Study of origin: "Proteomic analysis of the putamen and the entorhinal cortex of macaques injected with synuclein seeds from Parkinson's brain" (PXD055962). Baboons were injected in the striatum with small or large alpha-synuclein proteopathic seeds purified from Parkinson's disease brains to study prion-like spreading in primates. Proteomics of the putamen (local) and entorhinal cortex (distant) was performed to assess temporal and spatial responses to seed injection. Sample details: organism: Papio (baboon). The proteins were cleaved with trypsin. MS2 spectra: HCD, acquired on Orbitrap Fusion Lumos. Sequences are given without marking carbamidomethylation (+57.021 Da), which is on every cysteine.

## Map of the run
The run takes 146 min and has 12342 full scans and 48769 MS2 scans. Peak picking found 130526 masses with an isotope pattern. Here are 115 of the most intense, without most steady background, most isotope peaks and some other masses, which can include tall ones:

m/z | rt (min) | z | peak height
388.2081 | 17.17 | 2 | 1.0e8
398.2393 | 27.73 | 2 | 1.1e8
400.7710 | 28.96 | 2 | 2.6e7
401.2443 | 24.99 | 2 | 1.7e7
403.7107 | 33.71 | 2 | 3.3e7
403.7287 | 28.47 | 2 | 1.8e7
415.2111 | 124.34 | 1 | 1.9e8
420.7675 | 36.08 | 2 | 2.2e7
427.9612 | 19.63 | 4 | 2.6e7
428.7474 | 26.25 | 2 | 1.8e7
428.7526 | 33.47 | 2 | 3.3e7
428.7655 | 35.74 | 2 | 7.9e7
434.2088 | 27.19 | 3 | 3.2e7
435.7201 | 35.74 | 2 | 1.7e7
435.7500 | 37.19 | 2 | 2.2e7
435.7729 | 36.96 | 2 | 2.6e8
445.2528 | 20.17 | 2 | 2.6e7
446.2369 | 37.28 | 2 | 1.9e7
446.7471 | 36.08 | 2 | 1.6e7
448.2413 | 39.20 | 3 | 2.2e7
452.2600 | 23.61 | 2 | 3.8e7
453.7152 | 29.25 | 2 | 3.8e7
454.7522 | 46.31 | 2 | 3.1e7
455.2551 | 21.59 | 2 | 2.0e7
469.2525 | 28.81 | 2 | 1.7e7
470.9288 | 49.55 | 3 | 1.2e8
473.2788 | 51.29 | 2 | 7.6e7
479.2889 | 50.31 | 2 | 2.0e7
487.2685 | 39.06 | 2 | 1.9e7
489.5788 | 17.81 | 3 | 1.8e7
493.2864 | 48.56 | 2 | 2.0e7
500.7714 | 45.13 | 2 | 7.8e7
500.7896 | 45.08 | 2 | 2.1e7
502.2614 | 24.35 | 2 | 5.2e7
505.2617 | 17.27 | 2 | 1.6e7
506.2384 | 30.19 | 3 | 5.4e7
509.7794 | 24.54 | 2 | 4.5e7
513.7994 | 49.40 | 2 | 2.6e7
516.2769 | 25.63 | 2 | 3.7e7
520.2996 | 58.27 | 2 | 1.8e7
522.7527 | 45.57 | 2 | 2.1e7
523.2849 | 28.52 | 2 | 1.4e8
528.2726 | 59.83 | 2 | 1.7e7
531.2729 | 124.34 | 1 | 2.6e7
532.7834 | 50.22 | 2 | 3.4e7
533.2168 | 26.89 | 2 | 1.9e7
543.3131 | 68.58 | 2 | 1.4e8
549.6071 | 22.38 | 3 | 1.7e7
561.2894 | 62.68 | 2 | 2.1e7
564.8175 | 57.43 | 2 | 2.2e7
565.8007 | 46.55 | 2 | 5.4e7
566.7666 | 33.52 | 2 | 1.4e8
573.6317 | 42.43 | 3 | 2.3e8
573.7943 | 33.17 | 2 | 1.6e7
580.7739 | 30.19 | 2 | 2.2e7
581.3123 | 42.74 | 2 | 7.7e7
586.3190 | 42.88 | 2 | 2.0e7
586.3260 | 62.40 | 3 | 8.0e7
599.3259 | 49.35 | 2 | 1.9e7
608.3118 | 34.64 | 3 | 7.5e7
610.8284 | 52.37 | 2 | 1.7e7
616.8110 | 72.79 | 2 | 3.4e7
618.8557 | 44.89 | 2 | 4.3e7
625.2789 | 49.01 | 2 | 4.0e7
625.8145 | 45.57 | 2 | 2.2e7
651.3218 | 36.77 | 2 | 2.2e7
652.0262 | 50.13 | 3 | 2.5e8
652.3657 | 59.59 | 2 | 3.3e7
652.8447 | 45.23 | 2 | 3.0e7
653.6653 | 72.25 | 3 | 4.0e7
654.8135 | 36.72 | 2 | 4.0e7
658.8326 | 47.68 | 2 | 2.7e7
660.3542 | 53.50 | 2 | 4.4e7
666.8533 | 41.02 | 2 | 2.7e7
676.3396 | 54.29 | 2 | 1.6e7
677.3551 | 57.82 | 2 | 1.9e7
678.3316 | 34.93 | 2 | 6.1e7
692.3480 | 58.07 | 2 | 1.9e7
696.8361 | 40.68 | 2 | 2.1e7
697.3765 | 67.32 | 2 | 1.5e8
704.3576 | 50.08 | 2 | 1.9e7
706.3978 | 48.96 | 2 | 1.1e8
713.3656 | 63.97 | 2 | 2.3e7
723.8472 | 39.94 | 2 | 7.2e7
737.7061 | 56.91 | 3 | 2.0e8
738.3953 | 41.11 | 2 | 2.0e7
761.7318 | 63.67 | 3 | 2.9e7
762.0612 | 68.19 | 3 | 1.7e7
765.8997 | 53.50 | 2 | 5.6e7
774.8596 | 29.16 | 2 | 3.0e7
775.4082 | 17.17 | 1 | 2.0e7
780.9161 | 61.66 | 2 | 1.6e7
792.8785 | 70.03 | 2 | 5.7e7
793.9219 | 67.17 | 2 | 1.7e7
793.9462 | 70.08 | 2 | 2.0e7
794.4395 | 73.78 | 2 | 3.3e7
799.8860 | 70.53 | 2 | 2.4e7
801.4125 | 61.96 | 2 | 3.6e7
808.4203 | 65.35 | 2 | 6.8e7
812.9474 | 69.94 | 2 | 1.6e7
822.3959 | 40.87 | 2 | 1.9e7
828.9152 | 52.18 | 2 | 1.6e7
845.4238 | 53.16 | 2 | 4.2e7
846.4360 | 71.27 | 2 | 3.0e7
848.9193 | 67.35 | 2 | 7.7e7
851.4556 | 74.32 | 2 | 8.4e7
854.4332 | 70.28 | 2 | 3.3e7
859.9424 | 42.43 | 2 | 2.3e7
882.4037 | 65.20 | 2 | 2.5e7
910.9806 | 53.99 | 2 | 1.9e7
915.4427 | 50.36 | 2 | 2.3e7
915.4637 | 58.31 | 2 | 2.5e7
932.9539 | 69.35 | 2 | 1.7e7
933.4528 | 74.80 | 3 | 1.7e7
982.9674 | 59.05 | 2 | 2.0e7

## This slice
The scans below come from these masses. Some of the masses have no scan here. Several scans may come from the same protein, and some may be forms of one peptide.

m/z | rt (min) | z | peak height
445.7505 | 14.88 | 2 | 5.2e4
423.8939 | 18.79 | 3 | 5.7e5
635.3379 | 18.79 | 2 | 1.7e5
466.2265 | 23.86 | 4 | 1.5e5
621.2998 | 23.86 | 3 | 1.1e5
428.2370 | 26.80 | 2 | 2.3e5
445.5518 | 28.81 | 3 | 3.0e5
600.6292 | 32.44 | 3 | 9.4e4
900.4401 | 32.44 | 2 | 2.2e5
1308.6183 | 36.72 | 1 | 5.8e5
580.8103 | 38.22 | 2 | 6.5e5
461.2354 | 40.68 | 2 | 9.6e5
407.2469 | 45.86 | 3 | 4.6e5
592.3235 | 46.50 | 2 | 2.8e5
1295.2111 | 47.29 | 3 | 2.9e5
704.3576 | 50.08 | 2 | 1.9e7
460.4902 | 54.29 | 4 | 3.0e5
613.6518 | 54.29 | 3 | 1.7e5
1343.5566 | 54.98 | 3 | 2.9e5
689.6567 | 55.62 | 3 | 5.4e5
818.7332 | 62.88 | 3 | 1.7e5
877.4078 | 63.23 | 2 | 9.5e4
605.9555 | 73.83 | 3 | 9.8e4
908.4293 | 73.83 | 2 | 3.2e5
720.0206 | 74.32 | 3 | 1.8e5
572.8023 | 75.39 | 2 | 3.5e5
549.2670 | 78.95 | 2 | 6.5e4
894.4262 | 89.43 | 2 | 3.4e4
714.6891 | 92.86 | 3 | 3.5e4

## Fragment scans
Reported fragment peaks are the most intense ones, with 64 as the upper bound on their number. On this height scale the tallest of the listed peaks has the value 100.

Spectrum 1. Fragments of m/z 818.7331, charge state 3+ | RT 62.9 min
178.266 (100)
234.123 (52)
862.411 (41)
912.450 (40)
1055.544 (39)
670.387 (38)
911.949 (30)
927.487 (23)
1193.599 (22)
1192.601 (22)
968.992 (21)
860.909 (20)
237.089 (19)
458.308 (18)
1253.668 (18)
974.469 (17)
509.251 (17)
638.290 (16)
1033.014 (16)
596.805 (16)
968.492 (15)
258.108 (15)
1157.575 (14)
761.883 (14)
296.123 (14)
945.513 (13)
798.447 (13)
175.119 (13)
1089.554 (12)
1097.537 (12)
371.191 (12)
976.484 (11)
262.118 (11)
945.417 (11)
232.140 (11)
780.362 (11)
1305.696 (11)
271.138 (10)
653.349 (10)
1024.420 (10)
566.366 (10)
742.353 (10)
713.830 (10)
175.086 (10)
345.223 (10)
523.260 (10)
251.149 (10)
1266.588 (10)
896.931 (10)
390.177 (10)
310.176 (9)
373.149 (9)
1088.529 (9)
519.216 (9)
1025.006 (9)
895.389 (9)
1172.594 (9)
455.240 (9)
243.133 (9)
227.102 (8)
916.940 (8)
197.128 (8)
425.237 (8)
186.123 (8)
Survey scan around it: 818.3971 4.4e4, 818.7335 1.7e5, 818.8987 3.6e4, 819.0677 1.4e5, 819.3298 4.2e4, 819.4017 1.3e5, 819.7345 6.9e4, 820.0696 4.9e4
Best hit: NFQELVSDSELHQEQPDLLGR (moderate, 75%)
Peaks accounted for:
- 175.119: y_1
- 232.140: y_2
- 234.123: a_2
- 243.133: internal EL
- 251.149: internal LH
- 258.108: internal QE
- 262.118: b_2
- 345.223: y_3
- 371.191: internal QEL
- 373.149: b_3-NH3
- 390.177: b_3
- 455.240: y_8-H2O++
- 458.308: y_4
- 519.216: b_4
- 596.805: y_10++
- 653.349: y_11++
- 670.387: y_6
- 798.447: y_7
- 862.411: y_15++
- 911.949: y_16++
- 912.450: y_16++ isotope
- 927.487: y_8
- 968.492: y_17++
- 968.992: y_17++ isotope
- 1033.014: y_18++
- 1055.544: y_9
- 1088.529: y_19-NH3++
- 1192.601: y_10
- 1193.599: y_10 isotope
- 1305.696: y_11

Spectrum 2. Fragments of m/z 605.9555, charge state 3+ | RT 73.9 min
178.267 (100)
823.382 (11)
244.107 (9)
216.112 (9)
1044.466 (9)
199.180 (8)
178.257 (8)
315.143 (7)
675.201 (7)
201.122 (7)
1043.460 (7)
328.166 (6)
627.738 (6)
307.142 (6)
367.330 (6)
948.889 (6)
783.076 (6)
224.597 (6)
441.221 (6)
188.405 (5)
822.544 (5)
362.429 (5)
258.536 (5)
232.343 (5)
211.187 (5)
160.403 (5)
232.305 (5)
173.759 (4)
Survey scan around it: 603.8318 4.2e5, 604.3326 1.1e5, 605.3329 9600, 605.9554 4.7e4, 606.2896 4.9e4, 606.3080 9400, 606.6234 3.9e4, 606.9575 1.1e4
Best hit: GWAPTFIGYSMQGLCK (strong, 90%)
Source protein: Solute carrier family 25 member 3 (A0A8I5NFY3, Papio anubis)
Peaks accounted for:
- 216.112: a_2
- 244.107: b_2
- 307.142: y_2
- 315.143: b_3
- 823.382: y_7
- 1043.460: y_9
- 1044.466: y_9 isotope

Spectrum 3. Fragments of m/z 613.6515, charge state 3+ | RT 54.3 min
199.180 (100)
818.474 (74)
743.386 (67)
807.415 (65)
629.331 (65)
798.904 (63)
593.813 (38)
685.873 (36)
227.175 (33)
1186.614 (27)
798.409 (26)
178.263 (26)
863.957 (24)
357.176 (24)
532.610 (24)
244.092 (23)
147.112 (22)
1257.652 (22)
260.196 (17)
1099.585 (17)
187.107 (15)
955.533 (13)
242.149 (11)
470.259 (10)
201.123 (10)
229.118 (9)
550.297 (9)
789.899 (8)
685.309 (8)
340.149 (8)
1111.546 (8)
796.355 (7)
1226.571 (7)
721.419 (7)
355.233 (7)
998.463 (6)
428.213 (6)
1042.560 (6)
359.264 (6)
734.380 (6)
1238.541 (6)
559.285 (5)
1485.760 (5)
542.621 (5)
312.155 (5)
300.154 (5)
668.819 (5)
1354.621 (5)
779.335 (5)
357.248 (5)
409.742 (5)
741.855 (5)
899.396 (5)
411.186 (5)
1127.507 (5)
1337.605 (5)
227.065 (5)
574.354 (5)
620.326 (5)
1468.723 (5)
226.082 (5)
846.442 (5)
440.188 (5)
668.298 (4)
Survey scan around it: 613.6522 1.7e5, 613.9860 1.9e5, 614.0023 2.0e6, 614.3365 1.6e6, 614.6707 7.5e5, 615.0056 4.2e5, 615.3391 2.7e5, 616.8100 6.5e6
Best hit: DVTGHYISPFHDIPLK (strong, 90%)
Source protein: inorganic diphosphatase (PPA2, A0A096MN84, Papio anubis)
Peaks accounted for:
- 147.112: y_1
- 187.107: a_2
- 260.196: y_2
- 357.248: y_3
- 685.309: b_12++
- 741.855: b_13++
Further peaks fit a co-eluting peptide: ILQDIASGSHPFSQVLK (3+), giving b_2 227.175, b_3 355.233, y_3 359.264, b_4 470.259, y_5 574.354, y_6 721.419, y_7 818.474, y_8 955.533, y_9 1042.560, y_10 1099.585, y_11 1186.614, y_12 1257.652, y_14 1485.760

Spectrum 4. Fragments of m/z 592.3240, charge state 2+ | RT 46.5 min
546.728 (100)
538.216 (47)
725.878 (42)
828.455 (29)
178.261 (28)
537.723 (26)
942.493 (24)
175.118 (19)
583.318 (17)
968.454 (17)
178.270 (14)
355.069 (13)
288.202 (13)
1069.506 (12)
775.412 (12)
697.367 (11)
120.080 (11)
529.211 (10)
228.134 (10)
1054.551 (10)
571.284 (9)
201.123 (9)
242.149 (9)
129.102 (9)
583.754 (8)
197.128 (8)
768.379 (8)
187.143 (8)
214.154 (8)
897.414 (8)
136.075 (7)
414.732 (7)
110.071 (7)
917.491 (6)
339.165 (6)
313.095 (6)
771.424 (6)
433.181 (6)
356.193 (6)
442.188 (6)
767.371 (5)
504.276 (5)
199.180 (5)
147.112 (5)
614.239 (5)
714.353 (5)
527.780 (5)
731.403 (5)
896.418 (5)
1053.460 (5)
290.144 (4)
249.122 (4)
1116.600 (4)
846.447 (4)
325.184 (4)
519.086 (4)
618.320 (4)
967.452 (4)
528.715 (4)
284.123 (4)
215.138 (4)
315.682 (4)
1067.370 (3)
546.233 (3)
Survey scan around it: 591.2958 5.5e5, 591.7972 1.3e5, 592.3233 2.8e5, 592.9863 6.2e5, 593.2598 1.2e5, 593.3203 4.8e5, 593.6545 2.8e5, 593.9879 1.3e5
Best hit: QLNPINLTDR (very strong, 99%)
Source protein: RNA 3'-terminal phosphate cyclase (RTCA, A0A096MT18, Papio anubis)
Peaks accounted for:
- 175.118: y_1
- 214.154: a_2
- 242.149: b_2
- 290.144: y_2
- 339.165: b_3-NH3
- 356.193: b_3
- 414.732: y_7++
- 504.276: y_4
- 583.318: precursor-H2O++
- 618.320: y_5
- 731.403: y_6
- 828.455: y_7
- 942.493: y_8

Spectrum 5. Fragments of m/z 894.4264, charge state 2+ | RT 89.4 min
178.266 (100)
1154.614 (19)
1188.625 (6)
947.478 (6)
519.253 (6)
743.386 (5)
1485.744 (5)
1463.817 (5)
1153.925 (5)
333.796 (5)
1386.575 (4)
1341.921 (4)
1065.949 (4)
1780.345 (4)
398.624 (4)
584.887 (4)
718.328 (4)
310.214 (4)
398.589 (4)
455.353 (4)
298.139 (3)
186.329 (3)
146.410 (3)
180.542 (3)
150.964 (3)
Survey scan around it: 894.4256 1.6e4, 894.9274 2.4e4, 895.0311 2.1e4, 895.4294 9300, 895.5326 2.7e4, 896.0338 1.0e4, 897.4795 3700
Best hit: [Acetyl]-MEPAEQLSELVSAEGR (strong, 90%)
Source protein: Guanine nucleotide exchange factor MSS4 (RABIF, A0A2I3N1I3, Papio anubis)
Peaks accounted for:
- 519.253: y_5
- 743.386: y_14++
- 947.478: y_9
- 1188.625: y_11
- 1485.744: y_14

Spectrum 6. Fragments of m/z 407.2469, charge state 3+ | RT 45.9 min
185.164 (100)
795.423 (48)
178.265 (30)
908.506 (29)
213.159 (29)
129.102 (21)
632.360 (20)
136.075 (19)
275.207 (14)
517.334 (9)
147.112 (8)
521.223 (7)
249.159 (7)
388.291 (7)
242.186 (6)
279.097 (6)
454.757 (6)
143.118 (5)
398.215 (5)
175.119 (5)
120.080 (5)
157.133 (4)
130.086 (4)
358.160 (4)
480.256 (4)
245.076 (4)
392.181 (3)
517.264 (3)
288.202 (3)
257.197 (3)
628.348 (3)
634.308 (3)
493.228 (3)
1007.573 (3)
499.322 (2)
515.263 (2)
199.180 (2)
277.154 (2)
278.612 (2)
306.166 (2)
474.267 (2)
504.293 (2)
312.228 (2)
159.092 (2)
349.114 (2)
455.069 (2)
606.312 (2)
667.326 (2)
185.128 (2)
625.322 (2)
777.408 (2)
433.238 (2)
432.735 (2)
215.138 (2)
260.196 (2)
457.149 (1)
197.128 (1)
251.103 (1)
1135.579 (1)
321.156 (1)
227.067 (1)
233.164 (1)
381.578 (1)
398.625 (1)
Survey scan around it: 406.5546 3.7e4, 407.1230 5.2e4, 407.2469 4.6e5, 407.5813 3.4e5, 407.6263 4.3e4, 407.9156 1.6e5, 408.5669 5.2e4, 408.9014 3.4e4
Best hit: VLVLYDEIKK (moderate, 80%); else VLVLYDELKK (very weak, 20%)
Leucine and isoleucine cannot be told apart here.
Source protein: ADP/ATP translocase (A0A096MZH6, Papio anubis)
Peaks accounted for under the best match:
- 129.102: y_1-H2O
- 130.086: y_1-NH3
- 136.075: immonium Y
- 147.112: y_1
- 185.164: a_2
- 213.159: b_2
- 227.067: internal DE-H2O
- 242.186: internal IK
- 245.076: internal DE
- 249.159: internal LY-CO
- 251.103: internal YD-CO
- 257.197: y_2-H2O
- 275.207: y_2
- 277.154: internal LY
- 279.097: internal YD
- 312.228: b_3
- 358.160: internal DEI
- 388.291: y_3
- 392.181: internal LYD
- 398.215: y_6++
- 454.757: y_7++
- 499.322: y_4-H2O
- 504.293: y_8++
- 517.334: y_4
- 521.223: internal LYDE
- 632.360: y_5
- 777.408: y_6-H2O
- 795.423: y_6
- 908.506: y_7
- 1007.573: y_8

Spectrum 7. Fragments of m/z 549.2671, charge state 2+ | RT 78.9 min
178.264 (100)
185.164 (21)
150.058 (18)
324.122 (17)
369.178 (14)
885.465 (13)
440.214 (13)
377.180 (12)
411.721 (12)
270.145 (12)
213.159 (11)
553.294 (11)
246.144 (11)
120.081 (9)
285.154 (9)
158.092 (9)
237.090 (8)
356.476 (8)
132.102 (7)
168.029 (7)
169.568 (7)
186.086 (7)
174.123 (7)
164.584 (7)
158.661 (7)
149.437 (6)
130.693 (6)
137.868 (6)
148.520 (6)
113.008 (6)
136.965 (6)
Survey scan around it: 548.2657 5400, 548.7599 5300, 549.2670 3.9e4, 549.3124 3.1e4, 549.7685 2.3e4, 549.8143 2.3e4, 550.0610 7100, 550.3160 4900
Best hit: NAVTQFISSM (very strong, 99%)
Source protein: Ubiquinol-cytochrome c reductase, Rieske iron-sulfur polypeptide 1 (UQCRFS1, A0A0A0MXF2, Papio anubis)
Peaks accounted for:
- 120.081: immonium F
- 150.058: y_1
- 158.092: a_2
- 186.086: b_2
- 237.090: y_2
- 285.154: b_3
- 324.122: y_3
- 369.178: b_4-NH3
- 377.180: internal TQF

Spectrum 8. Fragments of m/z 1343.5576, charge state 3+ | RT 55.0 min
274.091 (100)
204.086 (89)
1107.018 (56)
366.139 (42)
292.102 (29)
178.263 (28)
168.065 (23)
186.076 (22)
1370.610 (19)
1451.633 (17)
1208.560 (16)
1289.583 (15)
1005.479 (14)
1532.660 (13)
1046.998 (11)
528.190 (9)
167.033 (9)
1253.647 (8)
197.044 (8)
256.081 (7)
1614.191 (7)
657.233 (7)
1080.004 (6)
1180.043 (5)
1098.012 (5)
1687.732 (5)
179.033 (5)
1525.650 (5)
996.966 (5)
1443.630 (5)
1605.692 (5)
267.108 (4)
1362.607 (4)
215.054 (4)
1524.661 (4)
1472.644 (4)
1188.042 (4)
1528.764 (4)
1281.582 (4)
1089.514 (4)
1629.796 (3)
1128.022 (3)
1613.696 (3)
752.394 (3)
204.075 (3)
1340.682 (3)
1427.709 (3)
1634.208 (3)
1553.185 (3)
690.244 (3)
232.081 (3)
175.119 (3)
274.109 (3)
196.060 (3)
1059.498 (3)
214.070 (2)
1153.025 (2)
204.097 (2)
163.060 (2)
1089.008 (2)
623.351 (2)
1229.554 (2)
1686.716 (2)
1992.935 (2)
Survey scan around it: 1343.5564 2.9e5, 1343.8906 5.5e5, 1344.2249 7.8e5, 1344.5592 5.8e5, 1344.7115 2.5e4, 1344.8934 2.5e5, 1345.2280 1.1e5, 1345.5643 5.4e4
Best hit: HEN[Glycan:HexNAc3Hex6Fuc1NeuAc1]TTSSPIQYEFSLTR (strong, 90%)
Source protein: Thy-1 membrane glycoprotein (THY1, A0A096N7S0, Papio anubis)
Peaks accounted for:
- 168.065: HexNAc-2H2O
- 175.119: y_1
- 186.076: HexNAc-H2O
- 204.086: HexNAc
- 267.108: b_2
- 274.091: NeuAc-H2O
- 292.102: NeuAc
- 366.139: HexHexNAc
- 528.190: Hex2HexNAc
- 623.351: y_5
- 657.233: HexHexNAcNeuAc
- 752.394: y_6
- 1005.479: Y0++
- 1107.018: Y1++
- 1180.043: Y1+Fuc++
- 1208.560: Y2++
- 1253.647: y_10
- 1281.582: Y2+Fuc++
- 1289.583: Y3++
- 1340.682: y_11
- 1427.709: y_12
- 1451.633: Y5++
- 1528.764: y_13
- 1629.796: y_14

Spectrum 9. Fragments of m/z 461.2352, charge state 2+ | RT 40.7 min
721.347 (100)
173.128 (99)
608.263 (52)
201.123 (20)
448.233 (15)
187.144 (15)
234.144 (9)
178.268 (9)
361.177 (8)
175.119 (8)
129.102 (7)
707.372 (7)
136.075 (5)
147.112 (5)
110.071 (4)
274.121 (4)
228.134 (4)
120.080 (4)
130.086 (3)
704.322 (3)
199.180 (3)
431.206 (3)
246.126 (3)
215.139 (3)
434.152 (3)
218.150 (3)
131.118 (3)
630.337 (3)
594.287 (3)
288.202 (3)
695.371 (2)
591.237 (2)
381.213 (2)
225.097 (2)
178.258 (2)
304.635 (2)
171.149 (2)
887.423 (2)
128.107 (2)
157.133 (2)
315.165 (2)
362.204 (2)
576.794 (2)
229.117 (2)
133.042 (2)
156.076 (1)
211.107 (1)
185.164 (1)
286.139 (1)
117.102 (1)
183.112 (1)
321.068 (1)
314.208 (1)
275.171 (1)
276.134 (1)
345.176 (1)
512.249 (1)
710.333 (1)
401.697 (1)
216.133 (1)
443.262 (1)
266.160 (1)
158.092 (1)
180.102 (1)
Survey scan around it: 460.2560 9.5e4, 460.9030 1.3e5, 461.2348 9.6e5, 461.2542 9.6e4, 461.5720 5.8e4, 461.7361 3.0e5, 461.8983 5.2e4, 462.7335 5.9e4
Best hit: SILCCLR (moderate, 80%)
Source protein: Prostaglandin E synthase 3 (PTGES3, A0A2I3LI94, Papio anubis), if the peptide is right
Peaks accounted for:
- 133.042: immonium C(cam)
- 158.092: y_1-NH3
- 173.128: a_2
- 175.119: y_1
- 183.112: b_2-H2O
- 201.123: b_2
- 246.126: internal LC-CO
- 274.121: internal LC
- 288.202: y_2
- 304.635: y_4++
- 314.208: b_3
- 321.068: internal CC
- 361.177: y_5++
- 431.206: y_3-NH3
- 434.152: internal LCC
- 448.233: y_3
- 591.237: y_4-NH3
- 608.263: y_4
- 704.322: y_5-NH3
- 721.347: y_5

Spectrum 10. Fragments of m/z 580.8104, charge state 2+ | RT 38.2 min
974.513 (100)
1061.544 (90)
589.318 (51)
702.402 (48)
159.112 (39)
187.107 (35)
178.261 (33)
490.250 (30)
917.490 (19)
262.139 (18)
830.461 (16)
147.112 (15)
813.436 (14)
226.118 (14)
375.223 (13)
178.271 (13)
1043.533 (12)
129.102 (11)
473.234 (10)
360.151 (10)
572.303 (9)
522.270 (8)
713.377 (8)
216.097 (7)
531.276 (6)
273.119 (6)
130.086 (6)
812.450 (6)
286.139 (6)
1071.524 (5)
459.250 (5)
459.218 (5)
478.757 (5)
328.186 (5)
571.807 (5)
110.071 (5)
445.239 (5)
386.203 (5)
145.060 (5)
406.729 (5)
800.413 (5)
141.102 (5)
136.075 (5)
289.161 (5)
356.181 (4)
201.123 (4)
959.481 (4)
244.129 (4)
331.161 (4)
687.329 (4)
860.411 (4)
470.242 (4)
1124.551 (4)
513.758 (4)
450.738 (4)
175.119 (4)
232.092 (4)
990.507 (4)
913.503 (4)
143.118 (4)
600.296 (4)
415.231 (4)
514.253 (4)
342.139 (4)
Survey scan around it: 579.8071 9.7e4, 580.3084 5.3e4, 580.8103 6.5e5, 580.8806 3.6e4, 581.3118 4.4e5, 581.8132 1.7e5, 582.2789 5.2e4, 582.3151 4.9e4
Best hit: VSGSQIVDIDK (very strong, 99%)
Source protein: Gamma-aminobutyric acid receptor-associated protein-like 2 (GABARAPL2, A0A096MVY1, Papio anubis)
Peaks accounted for:
- 129.102: y_1-H2O
- 130.086: y_1-NH3
- 145.060: internal SG
- 147.112: y_1
- 159.112: a_2
- 187.107: b_2
- 216.097: internal SQ
- 226.118: b_3-H2O
- 232.092: internal SGS
- 244.129: b_3
- 262.139: y_2
- 273.119: internal GSQ
- 328.186: internal IVD
- 331.161: b_4
- 360.151: internal SGSQ
- 375.223: y_3
- 386.203: internal GSQI
- 406.729: y_7-H2O++
- 450.738: y_8-NH3++
- 459.218: b_5
- 459.250: y_8++
- 478.757: y_9-H2O++
- 490.250: y_4
- 522.270: y_10-H2O++
- 531.276: y_10++
- 571.807: precursor-H2O++
- 572.303: b_6
- 589.318: y_5
- 702.402: y_6
- 812.450: y_7-H2O
- 813.436: y_7-NH3
- 830.461: y_7
- 917.490: y_8
- 974.513: y_9
- 1043.533: y_10-H2O
- 1061.544: y_10

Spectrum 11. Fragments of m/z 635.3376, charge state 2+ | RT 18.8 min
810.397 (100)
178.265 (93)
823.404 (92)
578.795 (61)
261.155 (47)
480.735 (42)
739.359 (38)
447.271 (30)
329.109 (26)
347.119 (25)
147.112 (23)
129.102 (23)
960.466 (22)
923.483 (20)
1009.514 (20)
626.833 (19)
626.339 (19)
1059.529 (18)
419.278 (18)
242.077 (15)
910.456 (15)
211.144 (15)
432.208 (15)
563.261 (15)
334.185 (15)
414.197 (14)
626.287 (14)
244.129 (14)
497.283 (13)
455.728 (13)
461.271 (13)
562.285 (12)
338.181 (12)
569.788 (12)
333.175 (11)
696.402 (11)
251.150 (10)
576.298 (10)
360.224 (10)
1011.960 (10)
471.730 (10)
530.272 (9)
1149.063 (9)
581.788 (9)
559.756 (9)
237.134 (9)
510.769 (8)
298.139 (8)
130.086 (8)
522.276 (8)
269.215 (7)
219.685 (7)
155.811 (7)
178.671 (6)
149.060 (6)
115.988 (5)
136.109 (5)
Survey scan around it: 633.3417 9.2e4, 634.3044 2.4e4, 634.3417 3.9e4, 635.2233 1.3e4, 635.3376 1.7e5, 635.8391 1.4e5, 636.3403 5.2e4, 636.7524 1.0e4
Best hit: IPVHPNDHVNK (very strong, 99%)
Source protein: Fumarate hydratase, mitochondrial (FH, A0A096N5V3, Papio anubis)
Peaks accounted for:
- 129.102: y_1-H2O
- 130.086: y_1-NH3
- 147.112: y_1
- 211.144: b_2
- 237.134: internal VH
- 244.129: y_2-NH3
- 261.155: y_2
- 334.185: internal PVH
- 360.224: y_3
- 419.278: a_4
- 447.271: b_4
- 455.728: b_8++
- 471.730: y_8-H2O++
- 480.735: y_8++
- 497.283: y_4
- 530.272: y_9++
- 562.285: b_10++
- 569.788: y_10-H2O++
- 578.795: y_10++
- 626.339: precursor-H2O++
- 823.404: y_7
- 910.456: b_8
- 960.466: y_8
- 1009.514: b_9
- 1059.529: y_9
Further peaks fit a co-eluting peptide: GSDSIAYDKGEK (2+), giving y_3 333.175, b_4 347.119, y_4 461.271, y_5 576.298, y_6 739.359, y_7 810.397, y_8 923.483

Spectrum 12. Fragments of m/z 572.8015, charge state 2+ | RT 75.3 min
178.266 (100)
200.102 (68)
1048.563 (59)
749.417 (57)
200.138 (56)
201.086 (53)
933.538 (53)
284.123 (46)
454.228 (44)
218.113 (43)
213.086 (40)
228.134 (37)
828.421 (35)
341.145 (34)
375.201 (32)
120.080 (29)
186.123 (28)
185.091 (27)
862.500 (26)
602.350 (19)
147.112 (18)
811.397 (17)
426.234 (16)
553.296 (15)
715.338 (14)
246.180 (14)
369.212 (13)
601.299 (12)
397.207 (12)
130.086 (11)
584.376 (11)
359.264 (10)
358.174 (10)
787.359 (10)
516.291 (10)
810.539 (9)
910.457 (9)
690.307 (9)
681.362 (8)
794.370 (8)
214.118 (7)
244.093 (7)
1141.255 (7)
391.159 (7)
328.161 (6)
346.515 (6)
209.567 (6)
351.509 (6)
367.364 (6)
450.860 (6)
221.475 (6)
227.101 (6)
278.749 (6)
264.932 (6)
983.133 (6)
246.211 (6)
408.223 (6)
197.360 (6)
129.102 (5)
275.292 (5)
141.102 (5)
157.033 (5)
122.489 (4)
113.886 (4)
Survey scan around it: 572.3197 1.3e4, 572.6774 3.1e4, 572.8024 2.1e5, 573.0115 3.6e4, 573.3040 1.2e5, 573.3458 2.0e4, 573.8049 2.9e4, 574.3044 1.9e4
Best hit: no confident match

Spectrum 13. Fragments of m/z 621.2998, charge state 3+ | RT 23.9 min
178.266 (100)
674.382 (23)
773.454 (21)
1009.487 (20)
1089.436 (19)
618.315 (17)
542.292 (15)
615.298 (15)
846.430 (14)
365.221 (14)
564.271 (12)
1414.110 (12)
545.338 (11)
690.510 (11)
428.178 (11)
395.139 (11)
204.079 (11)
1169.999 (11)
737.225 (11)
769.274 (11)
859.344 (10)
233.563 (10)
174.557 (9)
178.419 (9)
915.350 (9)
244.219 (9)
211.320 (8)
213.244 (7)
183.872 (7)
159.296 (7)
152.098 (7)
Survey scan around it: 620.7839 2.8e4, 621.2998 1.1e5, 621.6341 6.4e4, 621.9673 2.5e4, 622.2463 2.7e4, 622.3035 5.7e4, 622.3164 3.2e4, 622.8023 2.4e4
Best hit: EQNRDSETEVEELRK (strong, 90%)
Source protein: Oxidation resistance protein 1 (OXR1, A0A2I3N8P9, Papio anubis)
Peaks accounted for:
- 545.338: y_4
- 615.298: precursor-H2O+++
- 674.382: y_5
- 773.454: y_6
- 859.344: b_7
- 1089.436: b_9
Further peaks fit a co-eluting peptide: CAYEVTQANGK (2+), giving b_3 395.139, y_6 618.315, y_8 846.430, y_9 1009.487

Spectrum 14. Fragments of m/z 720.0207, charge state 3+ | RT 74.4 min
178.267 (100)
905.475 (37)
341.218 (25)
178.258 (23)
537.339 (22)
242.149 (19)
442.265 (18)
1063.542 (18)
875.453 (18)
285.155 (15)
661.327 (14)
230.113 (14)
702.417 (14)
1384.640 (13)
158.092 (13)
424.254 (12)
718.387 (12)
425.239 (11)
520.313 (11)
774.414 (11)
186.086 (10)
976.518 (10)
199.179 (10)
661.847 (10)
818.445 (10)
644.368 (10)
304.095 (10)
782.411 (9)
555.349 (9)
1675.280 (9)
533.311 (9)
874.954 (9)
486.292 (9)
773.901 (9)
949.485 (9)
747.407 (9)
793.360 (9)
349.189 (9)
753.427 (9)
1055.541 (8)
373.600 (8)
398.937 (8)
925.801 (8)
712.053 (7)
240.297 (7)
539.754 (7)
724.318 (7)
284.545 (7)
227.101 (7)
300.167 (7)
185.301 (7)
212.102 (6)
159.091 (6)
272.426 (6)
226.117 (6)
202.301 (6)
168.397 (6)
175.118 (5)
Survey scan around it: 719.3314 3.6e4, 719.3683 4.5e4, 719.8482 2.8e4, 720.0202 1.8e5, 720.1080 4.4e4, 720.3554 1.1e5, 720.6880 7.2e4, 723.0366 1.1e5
Compared with scan 7, the neutral mass is about 1060.52 Da heavier. The peaks in common include scan 7's b_2 and b_3. Shifted by that mass: scan 7's y_3 to 1384.640 (y_14 here).
Best hit: NAVTQFISSM[Oxidation]SASADVLAMAK (very strong, 99%)
Source protein: Ubiquinol-cytochrome c reductase, Rieske iron-sulfur polypeptide 1 (UQCRFS1, A0A0A0MXF2, Papio anubis)
Peaks accounted for:
- 158.092: a_2
- 186.086: b_2
- 212.102: internal ASA-H2O
- 230.113: internal ASA
- 285.155: b_3
- 349.189: y_3
- 533.311: y_5
- 661.327: b_6
- 747.407: y_7
- 774.414: b_7
- 818.445: y_8
- 905.475: y_9
- 976.518: y_10
- 1063.542: y_11
- 1384.640: y_14

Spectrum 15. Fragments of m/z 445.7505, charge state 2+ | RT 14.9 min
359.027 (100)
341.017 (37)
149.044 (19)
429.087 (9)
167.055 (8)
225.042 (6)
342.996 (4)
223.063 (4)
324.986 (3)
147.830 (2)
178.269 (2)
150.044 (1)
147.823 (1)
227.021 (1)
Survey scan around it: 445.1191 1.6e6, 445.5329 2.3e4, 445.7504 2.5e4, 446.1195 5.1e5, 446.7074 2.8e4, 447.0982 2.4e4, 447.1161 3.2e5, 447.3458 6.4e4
Best hit: SIQHHLR (weak, 60%)
Source protein: Vacuolar protein sorting-associated protein VTA1 homolog (VTA1, A0A096N5W3, Papio anubis), if the peptide is right
Peaks accounted for: -

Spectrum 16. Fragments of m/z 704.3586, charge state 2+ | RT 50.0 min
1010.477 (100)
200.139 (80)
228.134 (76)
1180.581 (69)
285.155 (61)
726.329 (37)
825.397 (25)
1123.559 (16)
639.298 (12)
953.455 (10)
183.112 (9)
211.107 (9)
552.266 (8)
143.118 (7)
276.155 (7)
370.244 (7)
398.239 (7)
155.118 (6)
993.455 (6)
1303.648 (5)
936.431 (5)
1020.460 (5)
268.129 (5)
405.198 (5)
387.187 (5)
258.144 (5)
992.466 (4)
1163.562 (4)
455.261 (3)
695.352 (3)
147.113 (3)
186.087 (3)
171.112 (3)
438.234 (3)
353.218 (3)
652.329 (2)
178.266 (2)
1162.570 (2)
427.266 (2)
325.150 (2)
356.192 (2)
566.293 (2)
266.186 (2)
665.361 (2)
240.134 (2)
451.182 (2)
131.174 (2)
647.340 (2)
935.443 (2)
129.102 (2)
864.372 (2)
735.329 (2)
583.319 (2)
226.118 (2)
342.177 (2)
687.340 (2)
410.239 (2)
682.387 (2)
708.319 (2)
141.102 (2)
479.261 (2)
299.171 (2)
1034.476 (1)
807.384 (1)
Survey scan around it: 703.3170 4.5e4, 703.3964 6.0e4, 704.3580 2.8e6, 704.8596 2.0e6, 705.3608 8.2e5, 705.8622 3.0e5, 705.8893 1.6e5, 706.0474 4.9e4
Best hit: NLGIGQVSSFEEK (very strong, 99%)
Source protein: Malate dehydrogenase (MDH2, A0A096NA99, Papio anubis)
Peaks accounted for:
- 129.102: y_1-H2O
- 143.118: internal LG-CO
- 147.113: y_1
- 171.112: internal LG
- 186.087: internal GQ
- 200.139: a_2
- 211.107: b_2-NH3
- 228.134: b_2
- 258.144: y_2-H2O
- 268.129: b_3-NH3
- 276.155: y_2
- 285.155: b_3
- 299.171: internal IGQ
- 356.192: internal GIGQ
- 370.244: a_4
- 387.187: y_3-H2O
- 398.239: b_4
- 405.198: y_3
- 427.266: a_5
- 438.234: b_5-NH3
- 451.182: internal SSFE
- 455.261: b_5
- 552.266: y_4
- 566.293: b_6-NH3
- 583.319: b_6
- 639.298: y_5
- 647.340: y_12++
- 665.361: b_7-NH3
- 682.387: b_7
- 695.352: precursor-H2O++
- 708.319: y_6-H2O
- 726.329: y_6
- 807.384: y_7-H2O
- 825.397: y_7
- 935.443: y_8-H2O
- 936.431: y_8-NH3
- 953.455: y_8
- 992.466: y_9-H2O
- 993.455: y_9-NH3
- 1010.477: y_9
- 1123.559: y_10
- 1162.570: y_11-H2O
- 1163.562: y_11-NH3
- 1180.581: y_11

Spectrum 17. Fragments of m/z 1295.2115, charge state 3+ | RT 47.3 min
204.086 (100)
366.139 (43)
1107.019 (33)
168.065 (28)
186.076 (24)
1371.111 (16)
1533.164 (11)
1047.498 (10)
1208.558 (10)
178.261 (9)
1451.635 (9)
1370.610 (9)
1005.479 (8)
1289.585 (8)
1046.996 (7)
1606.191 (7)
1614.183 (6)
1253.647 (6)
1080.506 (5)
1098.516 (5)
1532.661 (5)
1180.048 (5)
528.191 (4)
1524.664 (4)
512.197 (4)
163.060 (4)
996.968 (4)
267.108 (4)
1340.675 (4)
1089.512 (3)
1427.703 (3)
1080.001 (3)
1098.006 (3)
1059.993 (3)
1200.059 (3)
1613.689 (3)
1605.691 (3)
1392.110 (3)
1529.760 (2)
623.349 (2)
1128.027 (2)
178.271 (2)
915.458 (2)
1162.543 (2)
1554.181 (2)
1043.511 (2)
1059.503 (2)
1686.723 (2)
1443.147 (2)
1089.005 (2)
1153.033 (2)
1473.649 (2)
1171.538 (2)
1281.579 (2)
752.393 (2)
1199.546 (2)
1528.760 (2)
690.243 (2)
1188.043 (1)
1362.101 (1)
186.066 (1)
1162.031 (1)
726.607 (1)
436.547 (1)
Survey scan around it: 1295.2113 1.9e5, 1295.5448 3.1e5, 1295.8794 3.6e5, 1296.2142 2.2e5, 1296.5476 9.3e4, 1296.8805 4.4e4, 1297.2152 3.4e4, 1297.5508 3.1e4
Best hit: HENTTSSPIQYEFSLTR with an N-glycan of about 1874 Da, composition not settled (strong, 90%)
Source protein: Thy-1 membrane glycoprotein (THY1, A0A096N7S0, Papio anubis)
Peaks accounted for:
- 168.065: HexNAc-2H2O
- 186.076: HexNAc-H2O
- 204.086: HexNAc
- 267.108: b_2
- 366.139: HexHexNAc
- 512.197: HexHexNAcFuc
- 528.191: Hex2HexNAc
- 623.349: y_5
- 752.393: y_6
- 915.458: y_7
- 1005.479: Y0++
- 1043.511: y_8
- 1107.019: Y1++
- 1180.048: Y1+Fuc++
- 1208.558: Y2++
- 1253.647: y_10
- 1281.579: Y2+Fuc++
- 1289.585: Y3++
- 1340.675: y_11
- 1427.703: y_12
- 1451.635: Y5++
- 1528.760: y_13
- 1529.760: y_13 isotope

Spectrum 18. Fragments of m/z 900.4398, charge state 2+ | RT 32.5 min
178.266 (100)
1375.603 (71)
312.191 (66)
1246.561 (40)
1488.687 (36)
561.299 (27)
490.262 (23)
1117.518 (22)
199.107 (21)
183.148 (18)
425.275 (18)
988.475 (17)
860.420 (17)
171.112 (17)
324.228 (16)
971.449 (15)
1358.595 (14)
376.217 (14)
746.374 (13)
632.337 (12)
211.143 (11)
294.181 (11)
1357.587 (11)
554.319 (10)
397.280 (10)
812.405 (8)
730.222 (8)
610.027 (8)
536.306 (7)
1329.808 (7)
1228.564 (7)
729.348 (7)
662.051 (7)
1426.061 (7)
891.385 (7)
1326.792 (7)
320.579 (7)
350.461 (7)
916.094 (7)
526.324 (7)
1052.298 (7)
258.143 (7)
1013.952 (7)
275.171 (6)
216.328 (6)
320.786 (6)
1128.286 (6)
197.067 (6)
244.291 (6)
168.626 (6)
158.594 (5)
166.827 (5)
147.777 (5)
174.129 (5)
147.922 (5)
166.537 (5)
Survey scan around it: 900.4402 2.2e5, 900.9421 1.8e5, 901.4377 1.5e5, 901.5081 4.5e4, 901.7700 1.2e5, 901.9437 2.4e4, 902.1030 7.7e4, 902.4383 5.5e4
Best hit: TPIIEEEQNNAANTQK (very strong, 99%)
Source protein: Oxidation resistance protein 1 (OXR1, A0A2I3N8P9, Papio anubis)
Peaks accounted for:
- 171.112: a_2
- 183.148: internal PI-CO
- 199.107: b_2
- 211.143: internal PI
- 258.143: y_2-NH3
- 275.171: y_2
- 294.181: b_3-H2O
- 312.191: b_3
- 324.228: internal PII
- 376.217: y_3
- 397.280: a_4
- 425.275: b_4
- 490.262: y_4
- 526.324: a_5
- 536.306: b_5-H2O
- 554.319: b_5
- 561.299: y_5
- 632.337: y_6
- 729.348: y_7-NH3
- 746.374: y_7
- 812.405: b_7
- 860.420: y_8
- 971.449: y_9-NH3
- 988.475: y_9
- 1117.518: y_10
- 1228.564: y_11-H2O
- 1246.561: y_11
- 1357.587: y_12-H2O
- 1358.595: y_12-NH3
- 1375.603: y_12
- 1488.687: y_13

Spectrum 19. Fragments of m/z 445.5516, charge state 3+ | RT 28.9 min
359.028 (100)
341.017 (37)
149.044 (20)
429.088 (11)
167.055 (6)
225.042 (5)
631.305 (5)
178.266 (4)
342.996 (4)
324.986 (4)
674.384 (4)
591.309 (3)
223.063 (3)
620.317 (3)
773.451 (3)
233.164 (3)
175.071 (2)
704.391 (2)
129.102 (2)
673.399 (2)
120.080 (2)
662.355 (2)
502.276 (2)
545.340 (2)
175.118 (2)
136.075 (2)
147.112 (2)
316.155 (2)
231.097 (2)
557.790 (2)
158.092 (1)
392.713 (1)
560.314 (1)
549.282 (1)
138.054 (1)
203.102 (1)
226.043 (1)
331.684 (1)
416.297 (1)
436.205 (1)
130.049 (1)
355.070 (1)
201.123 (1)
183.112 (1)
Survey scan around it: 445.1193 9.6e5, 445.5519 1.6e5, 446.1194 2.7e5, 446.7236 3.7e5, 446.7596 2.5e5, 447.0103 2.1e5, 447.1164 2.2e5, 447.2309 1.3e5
Relative to scan 13, this peptide measures about 527.24 Da lighter. Shared peaks include that scan's y_4, y_5 and y_6.
Best hit: DSETEVEELRK (strong, 90%)
Source protein: Oxidation resistance protein 1 (OXR1, A0A2I3N8P9, Papio anubis)
Peaks accounted for:
- 129.102: y_1-H2O
- 147.112: y_1
- 175.071: a_2
- 416.297: y_3
- 502.276: y_8++
- 545.340: y_4
- 557.790: y_9-H2O++
- 674.384: y_5
- 773.451: y_6

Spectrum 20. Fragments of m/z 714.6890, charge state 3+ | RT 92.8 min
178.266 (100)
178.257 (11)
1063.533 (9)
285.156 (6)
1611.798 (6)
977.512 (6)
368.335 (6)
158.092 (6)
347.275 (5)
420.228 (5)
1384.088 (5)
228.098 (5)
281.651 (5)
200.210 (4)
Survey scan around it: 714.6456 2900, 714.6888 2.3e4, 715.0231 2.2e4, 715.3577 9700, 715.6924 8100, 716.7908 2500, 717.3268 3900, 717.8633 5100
Best hit: NAVTQFISSMSASADVLAMAK (weak, 60%)
Source protein: Ubiquinol-cytochrome c reductase, Rieske iron-sulfur polypeptide 1 (UQCRFS1, A0A0A0MXF2, Papio anubis), if the peptide is right
Peaks accounted for:
- 158.092: a_2
- 285.156: b_3
- 420.228: y_4
- 1063.533: y_11
- 1611.798: y_16-NH3

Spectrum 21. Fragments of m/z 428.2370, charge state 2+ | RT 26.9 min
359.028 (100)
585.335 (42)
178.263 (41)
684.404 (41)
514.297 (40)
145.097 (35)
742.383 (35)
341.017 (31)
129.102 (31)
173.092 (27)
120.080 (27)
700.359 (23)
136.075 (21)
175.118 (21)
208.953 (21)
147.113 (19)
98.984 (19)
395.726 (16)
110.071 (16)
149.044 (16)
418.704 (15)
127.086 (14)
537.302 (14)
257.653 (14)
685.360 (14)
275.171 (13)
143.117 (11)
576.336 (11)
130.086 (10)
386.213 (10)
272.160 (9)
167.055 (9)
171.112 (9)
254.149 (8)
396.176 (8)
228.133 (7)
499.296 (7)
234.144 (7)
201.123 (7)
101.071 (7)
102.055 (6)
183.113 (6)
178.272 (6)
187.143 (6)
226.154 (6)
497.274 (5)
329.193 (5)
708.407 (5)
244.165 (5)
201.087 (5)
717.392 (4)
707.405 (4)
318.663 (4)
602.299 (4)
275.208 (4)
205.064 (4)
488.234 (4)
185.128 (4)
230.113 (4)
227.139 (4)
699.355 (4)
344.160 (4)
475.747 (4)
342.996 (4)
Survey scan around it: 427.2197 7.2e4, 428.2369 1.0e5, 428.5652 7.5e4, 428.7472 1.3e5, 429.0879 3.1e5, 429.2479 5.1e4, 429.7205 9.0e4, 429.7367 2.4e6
Best hit: IGGELGGPR (strong, 85%); else LGGELGGPR (very weak, 5%)
Leucine and isoleucine cannot be told apart here.
Source protein: Solute carrier family 8 member A2 (SLC8A2, A0A0A0MXD4, Papio anubis)
Peaks accounted for under the best match:
- 102.055: immonium E
- 143.117: a_2
- 171.112: b_2
- 175.118: y_1
- 228.133: b_3
- 329.193: y_3
- 386.213: y_4
- 499.296: y_5
- 685.360: y_7
- 742.383: y_8

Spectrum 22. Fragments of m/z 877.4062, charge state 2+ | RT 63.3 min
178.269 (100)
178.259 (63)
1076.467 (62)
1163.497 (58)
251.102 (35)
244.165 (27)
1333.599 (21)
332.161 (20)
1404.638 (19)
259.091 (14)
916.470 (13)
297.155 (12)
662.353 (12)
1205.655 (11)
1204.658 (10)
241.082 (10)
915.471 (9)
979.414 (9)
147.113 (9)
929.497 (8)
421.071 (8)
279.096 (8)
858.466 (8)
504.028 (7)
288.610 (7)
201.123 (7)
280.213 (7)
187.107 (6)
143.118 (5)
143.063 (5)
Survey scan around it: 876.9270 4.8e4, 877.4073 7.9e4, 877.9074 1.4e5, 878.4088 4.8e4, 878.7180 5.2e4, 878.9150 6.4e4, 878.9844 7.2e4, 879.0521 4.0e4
Best hit: YSVAGLSPYSDYEFR (strong, 90%)
Source protein: a variant or close relative of Receptor-type tyrosine-protein phosphatase S (PTPRS, A0A2I3LET0, Papio anubis)
Peaks accounted for:
- 251.102: b_2
- 332.161: b_3-H2O
- 979.414: y_7
- 1076.467: y_8
- 1163.497: y_9
- 1333.599: y_11
- 1404.638: y_12

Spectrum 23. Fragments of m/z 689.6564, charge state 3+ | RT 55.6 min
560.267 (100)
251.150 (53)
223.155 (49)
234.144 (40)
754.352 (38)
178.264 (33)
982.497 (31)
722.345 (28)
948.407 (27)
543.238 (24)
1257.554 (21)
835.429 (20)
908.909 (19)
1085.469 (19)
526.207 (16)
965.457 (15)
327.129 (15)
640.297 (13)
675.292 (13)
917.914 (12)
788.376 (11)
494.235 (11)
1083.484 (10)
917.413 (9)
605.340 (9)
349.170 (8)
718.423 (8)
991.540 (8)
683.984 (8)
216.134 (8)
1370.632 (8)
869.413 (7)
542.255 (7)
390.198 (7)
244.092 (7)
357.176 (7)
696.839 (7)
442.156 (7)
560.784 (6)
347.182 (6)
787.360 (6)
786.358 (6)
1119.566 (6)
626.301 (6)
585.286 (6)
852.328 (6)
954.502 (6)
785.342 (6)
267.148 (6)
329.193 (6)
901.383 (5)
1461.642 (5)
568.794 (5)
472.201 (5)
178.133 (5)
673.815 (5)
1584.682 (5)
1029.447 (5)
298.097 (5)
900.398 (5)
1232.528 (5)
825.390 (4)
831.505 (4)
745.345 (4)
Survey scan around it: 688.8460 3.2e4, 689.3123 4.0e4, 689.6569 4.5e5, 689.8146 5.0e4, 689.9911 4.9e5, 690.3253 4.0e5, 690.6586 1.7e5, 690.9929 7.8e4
Best hit: HLNEIDLFHCIDPNDSK (very strong, 99%)
Source protein: Prostaglandin E synthase 3 (PTGES3, A0A2I3LI94, Papio anubis)
Peaks accounted for:
- 216.134: y_2-H2O
- 223.155: a_2
- 234.144: y_2
- 244.092: internal NE
- 251.150: b_2
- 298.097: internal HC
- 327.129: internal DPN
- 347.182: b_3-H2O
- 349.170: y_3
- 357.176: internal LNE
- 442.156: internal DPND
- 472.201: internal NEID
- 494.235: b_4
- 526.207: internal HCID
- 542.255: y_5-H2O
- 543.238: y_9++
- 560.267: y_5
- 640.297: b_10++
- 675.292: y_6
- 683.984: precursor-NH3+++
- 696.839: b_11++
- 722.345: b_6
- 745.345: b_12-H2O++
- 754.352: b_12++
- 787.360: y_13++
- 788.376: y_7
- 835.429: b_7
- 900.398: y_15-NH3++
- 908.909: y_15++
- 917.413: b_15++
- 917.914: b_15++ isotope
- 948.407: y_8
- 954.502: a_8
- 965.457: y_16++
- 982.497: b_8
- 1085.469: y_9
- 1119.566: b_9
- 1232.528: y_10

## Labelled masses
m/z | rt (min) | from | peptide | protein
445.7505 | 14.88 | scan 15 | SIQHHLR (uncertain) | VTA1, if the peptide is right
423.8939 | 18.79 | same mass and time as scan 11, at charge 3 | IPVHPNDHVNK | Fumarate hydratase, mitochondrial (A0A096N5V3)
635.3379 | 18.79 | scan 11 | IPVHPNDHVNK | Fumarate hydratase, mitochondrial (A0A096N5V3)
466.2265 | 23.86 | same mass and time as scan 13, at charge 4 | EQNRDSETEVEELRK | OXR1
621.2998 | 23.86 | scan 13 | EQNRDSETEVEELRK | OXR1
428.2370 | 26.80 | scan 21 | IGGELGGPR | SLC8A2
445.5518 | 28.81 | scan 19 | DSETEVEELRK | OXR1
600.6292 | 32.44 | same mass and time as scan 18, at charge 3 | TPIIEEEQNNAANTQK | OXR1
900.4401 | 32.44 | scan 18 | TPIIEEEQNNAANTQK | OXR1
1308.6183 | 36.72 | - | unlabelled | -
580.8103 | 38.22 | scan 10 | VSGSQIVDIDK | GABARAPL2
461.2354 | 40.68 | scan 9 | SILCCLR (uncertain) | PTGES3, if the peptide is right
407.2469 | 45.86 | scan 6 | VLVLYDEIKK (I or L uncertain) | ADP/ATP translocase (A0A096MZH6)
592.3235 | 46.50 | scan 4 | QLNPINLTDR | RTCA
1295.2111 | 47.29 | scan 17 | HENTTSSPIQYEFSLTR carrying about 1874 Da of N-glycan of unsettled composition | THY1
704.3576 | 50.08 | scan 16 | NLGIGQVSSFEEK | MDH2
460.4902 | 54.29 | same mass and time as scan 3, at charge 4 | DVTGHYISPFHDIPLK | PPA2
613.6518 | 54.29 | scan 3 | DVTGHYISPFHDIPLK | PPA2
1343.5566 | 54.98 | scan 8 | HEN[Glycan:HexNAc3Hex6Fuc1NeuAc1]TTSSPIQYEFSLTR | THY1
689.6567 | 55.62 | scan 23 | HLNEIDLFHCIDPNDSK | PTGES3
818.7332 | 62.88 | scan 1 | NFQELVSDSELHQEQPDLLGR (uncertain) | -
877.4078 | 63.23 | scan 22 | YSVAGLSPYSDYEFR | a variant or close relative of PTPRS
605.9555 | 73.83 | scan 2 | GWAPTFIGYSMQGLCK | Solute carrier family 25 member 3 (A0A8I5NFY3)
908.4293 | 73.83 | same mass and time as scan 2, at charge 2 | GWAPTFIGYSMQGLCK | Solute carrier family 25 member 3 (A0A8I5NFY3)
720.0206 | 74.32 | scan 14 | NAVTQFISSM[Oxidation]SASADVLAMAK | UQCRFS1
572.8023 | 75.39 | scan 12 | unlabelled | -
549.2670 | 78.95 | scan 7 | NAVTQFISSM | UQCRFS1
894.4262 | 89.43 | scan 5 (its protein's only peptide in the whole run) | [Acetyl]-MEPAEQLSELVSAEGR | RABIF (rests on one peptide)
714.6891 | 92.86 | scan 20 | NAVTQFISSMSASADVLAMAK (uncertain) | UQCRFS1, if the peptide is right

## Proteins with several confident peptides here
- Scans 7 and 14: 2 peptides of Ubiquinol-cytochrome c reductase, Rieske iron-sulfur polypeptide 1 (UQCRFS1, A0A0A0MXF2, Papio anubis). These scans cover residues 180-200 of its 323 residues. Scan 20 may belong here too.
- Scans 13, 18 and 19: 3 peptides of Oxidation resistance protein 1 (OXR1, A0A2I3N8P9, Papio anubis). These scans cover residues 44-59 and 490-504 of its 873 residues.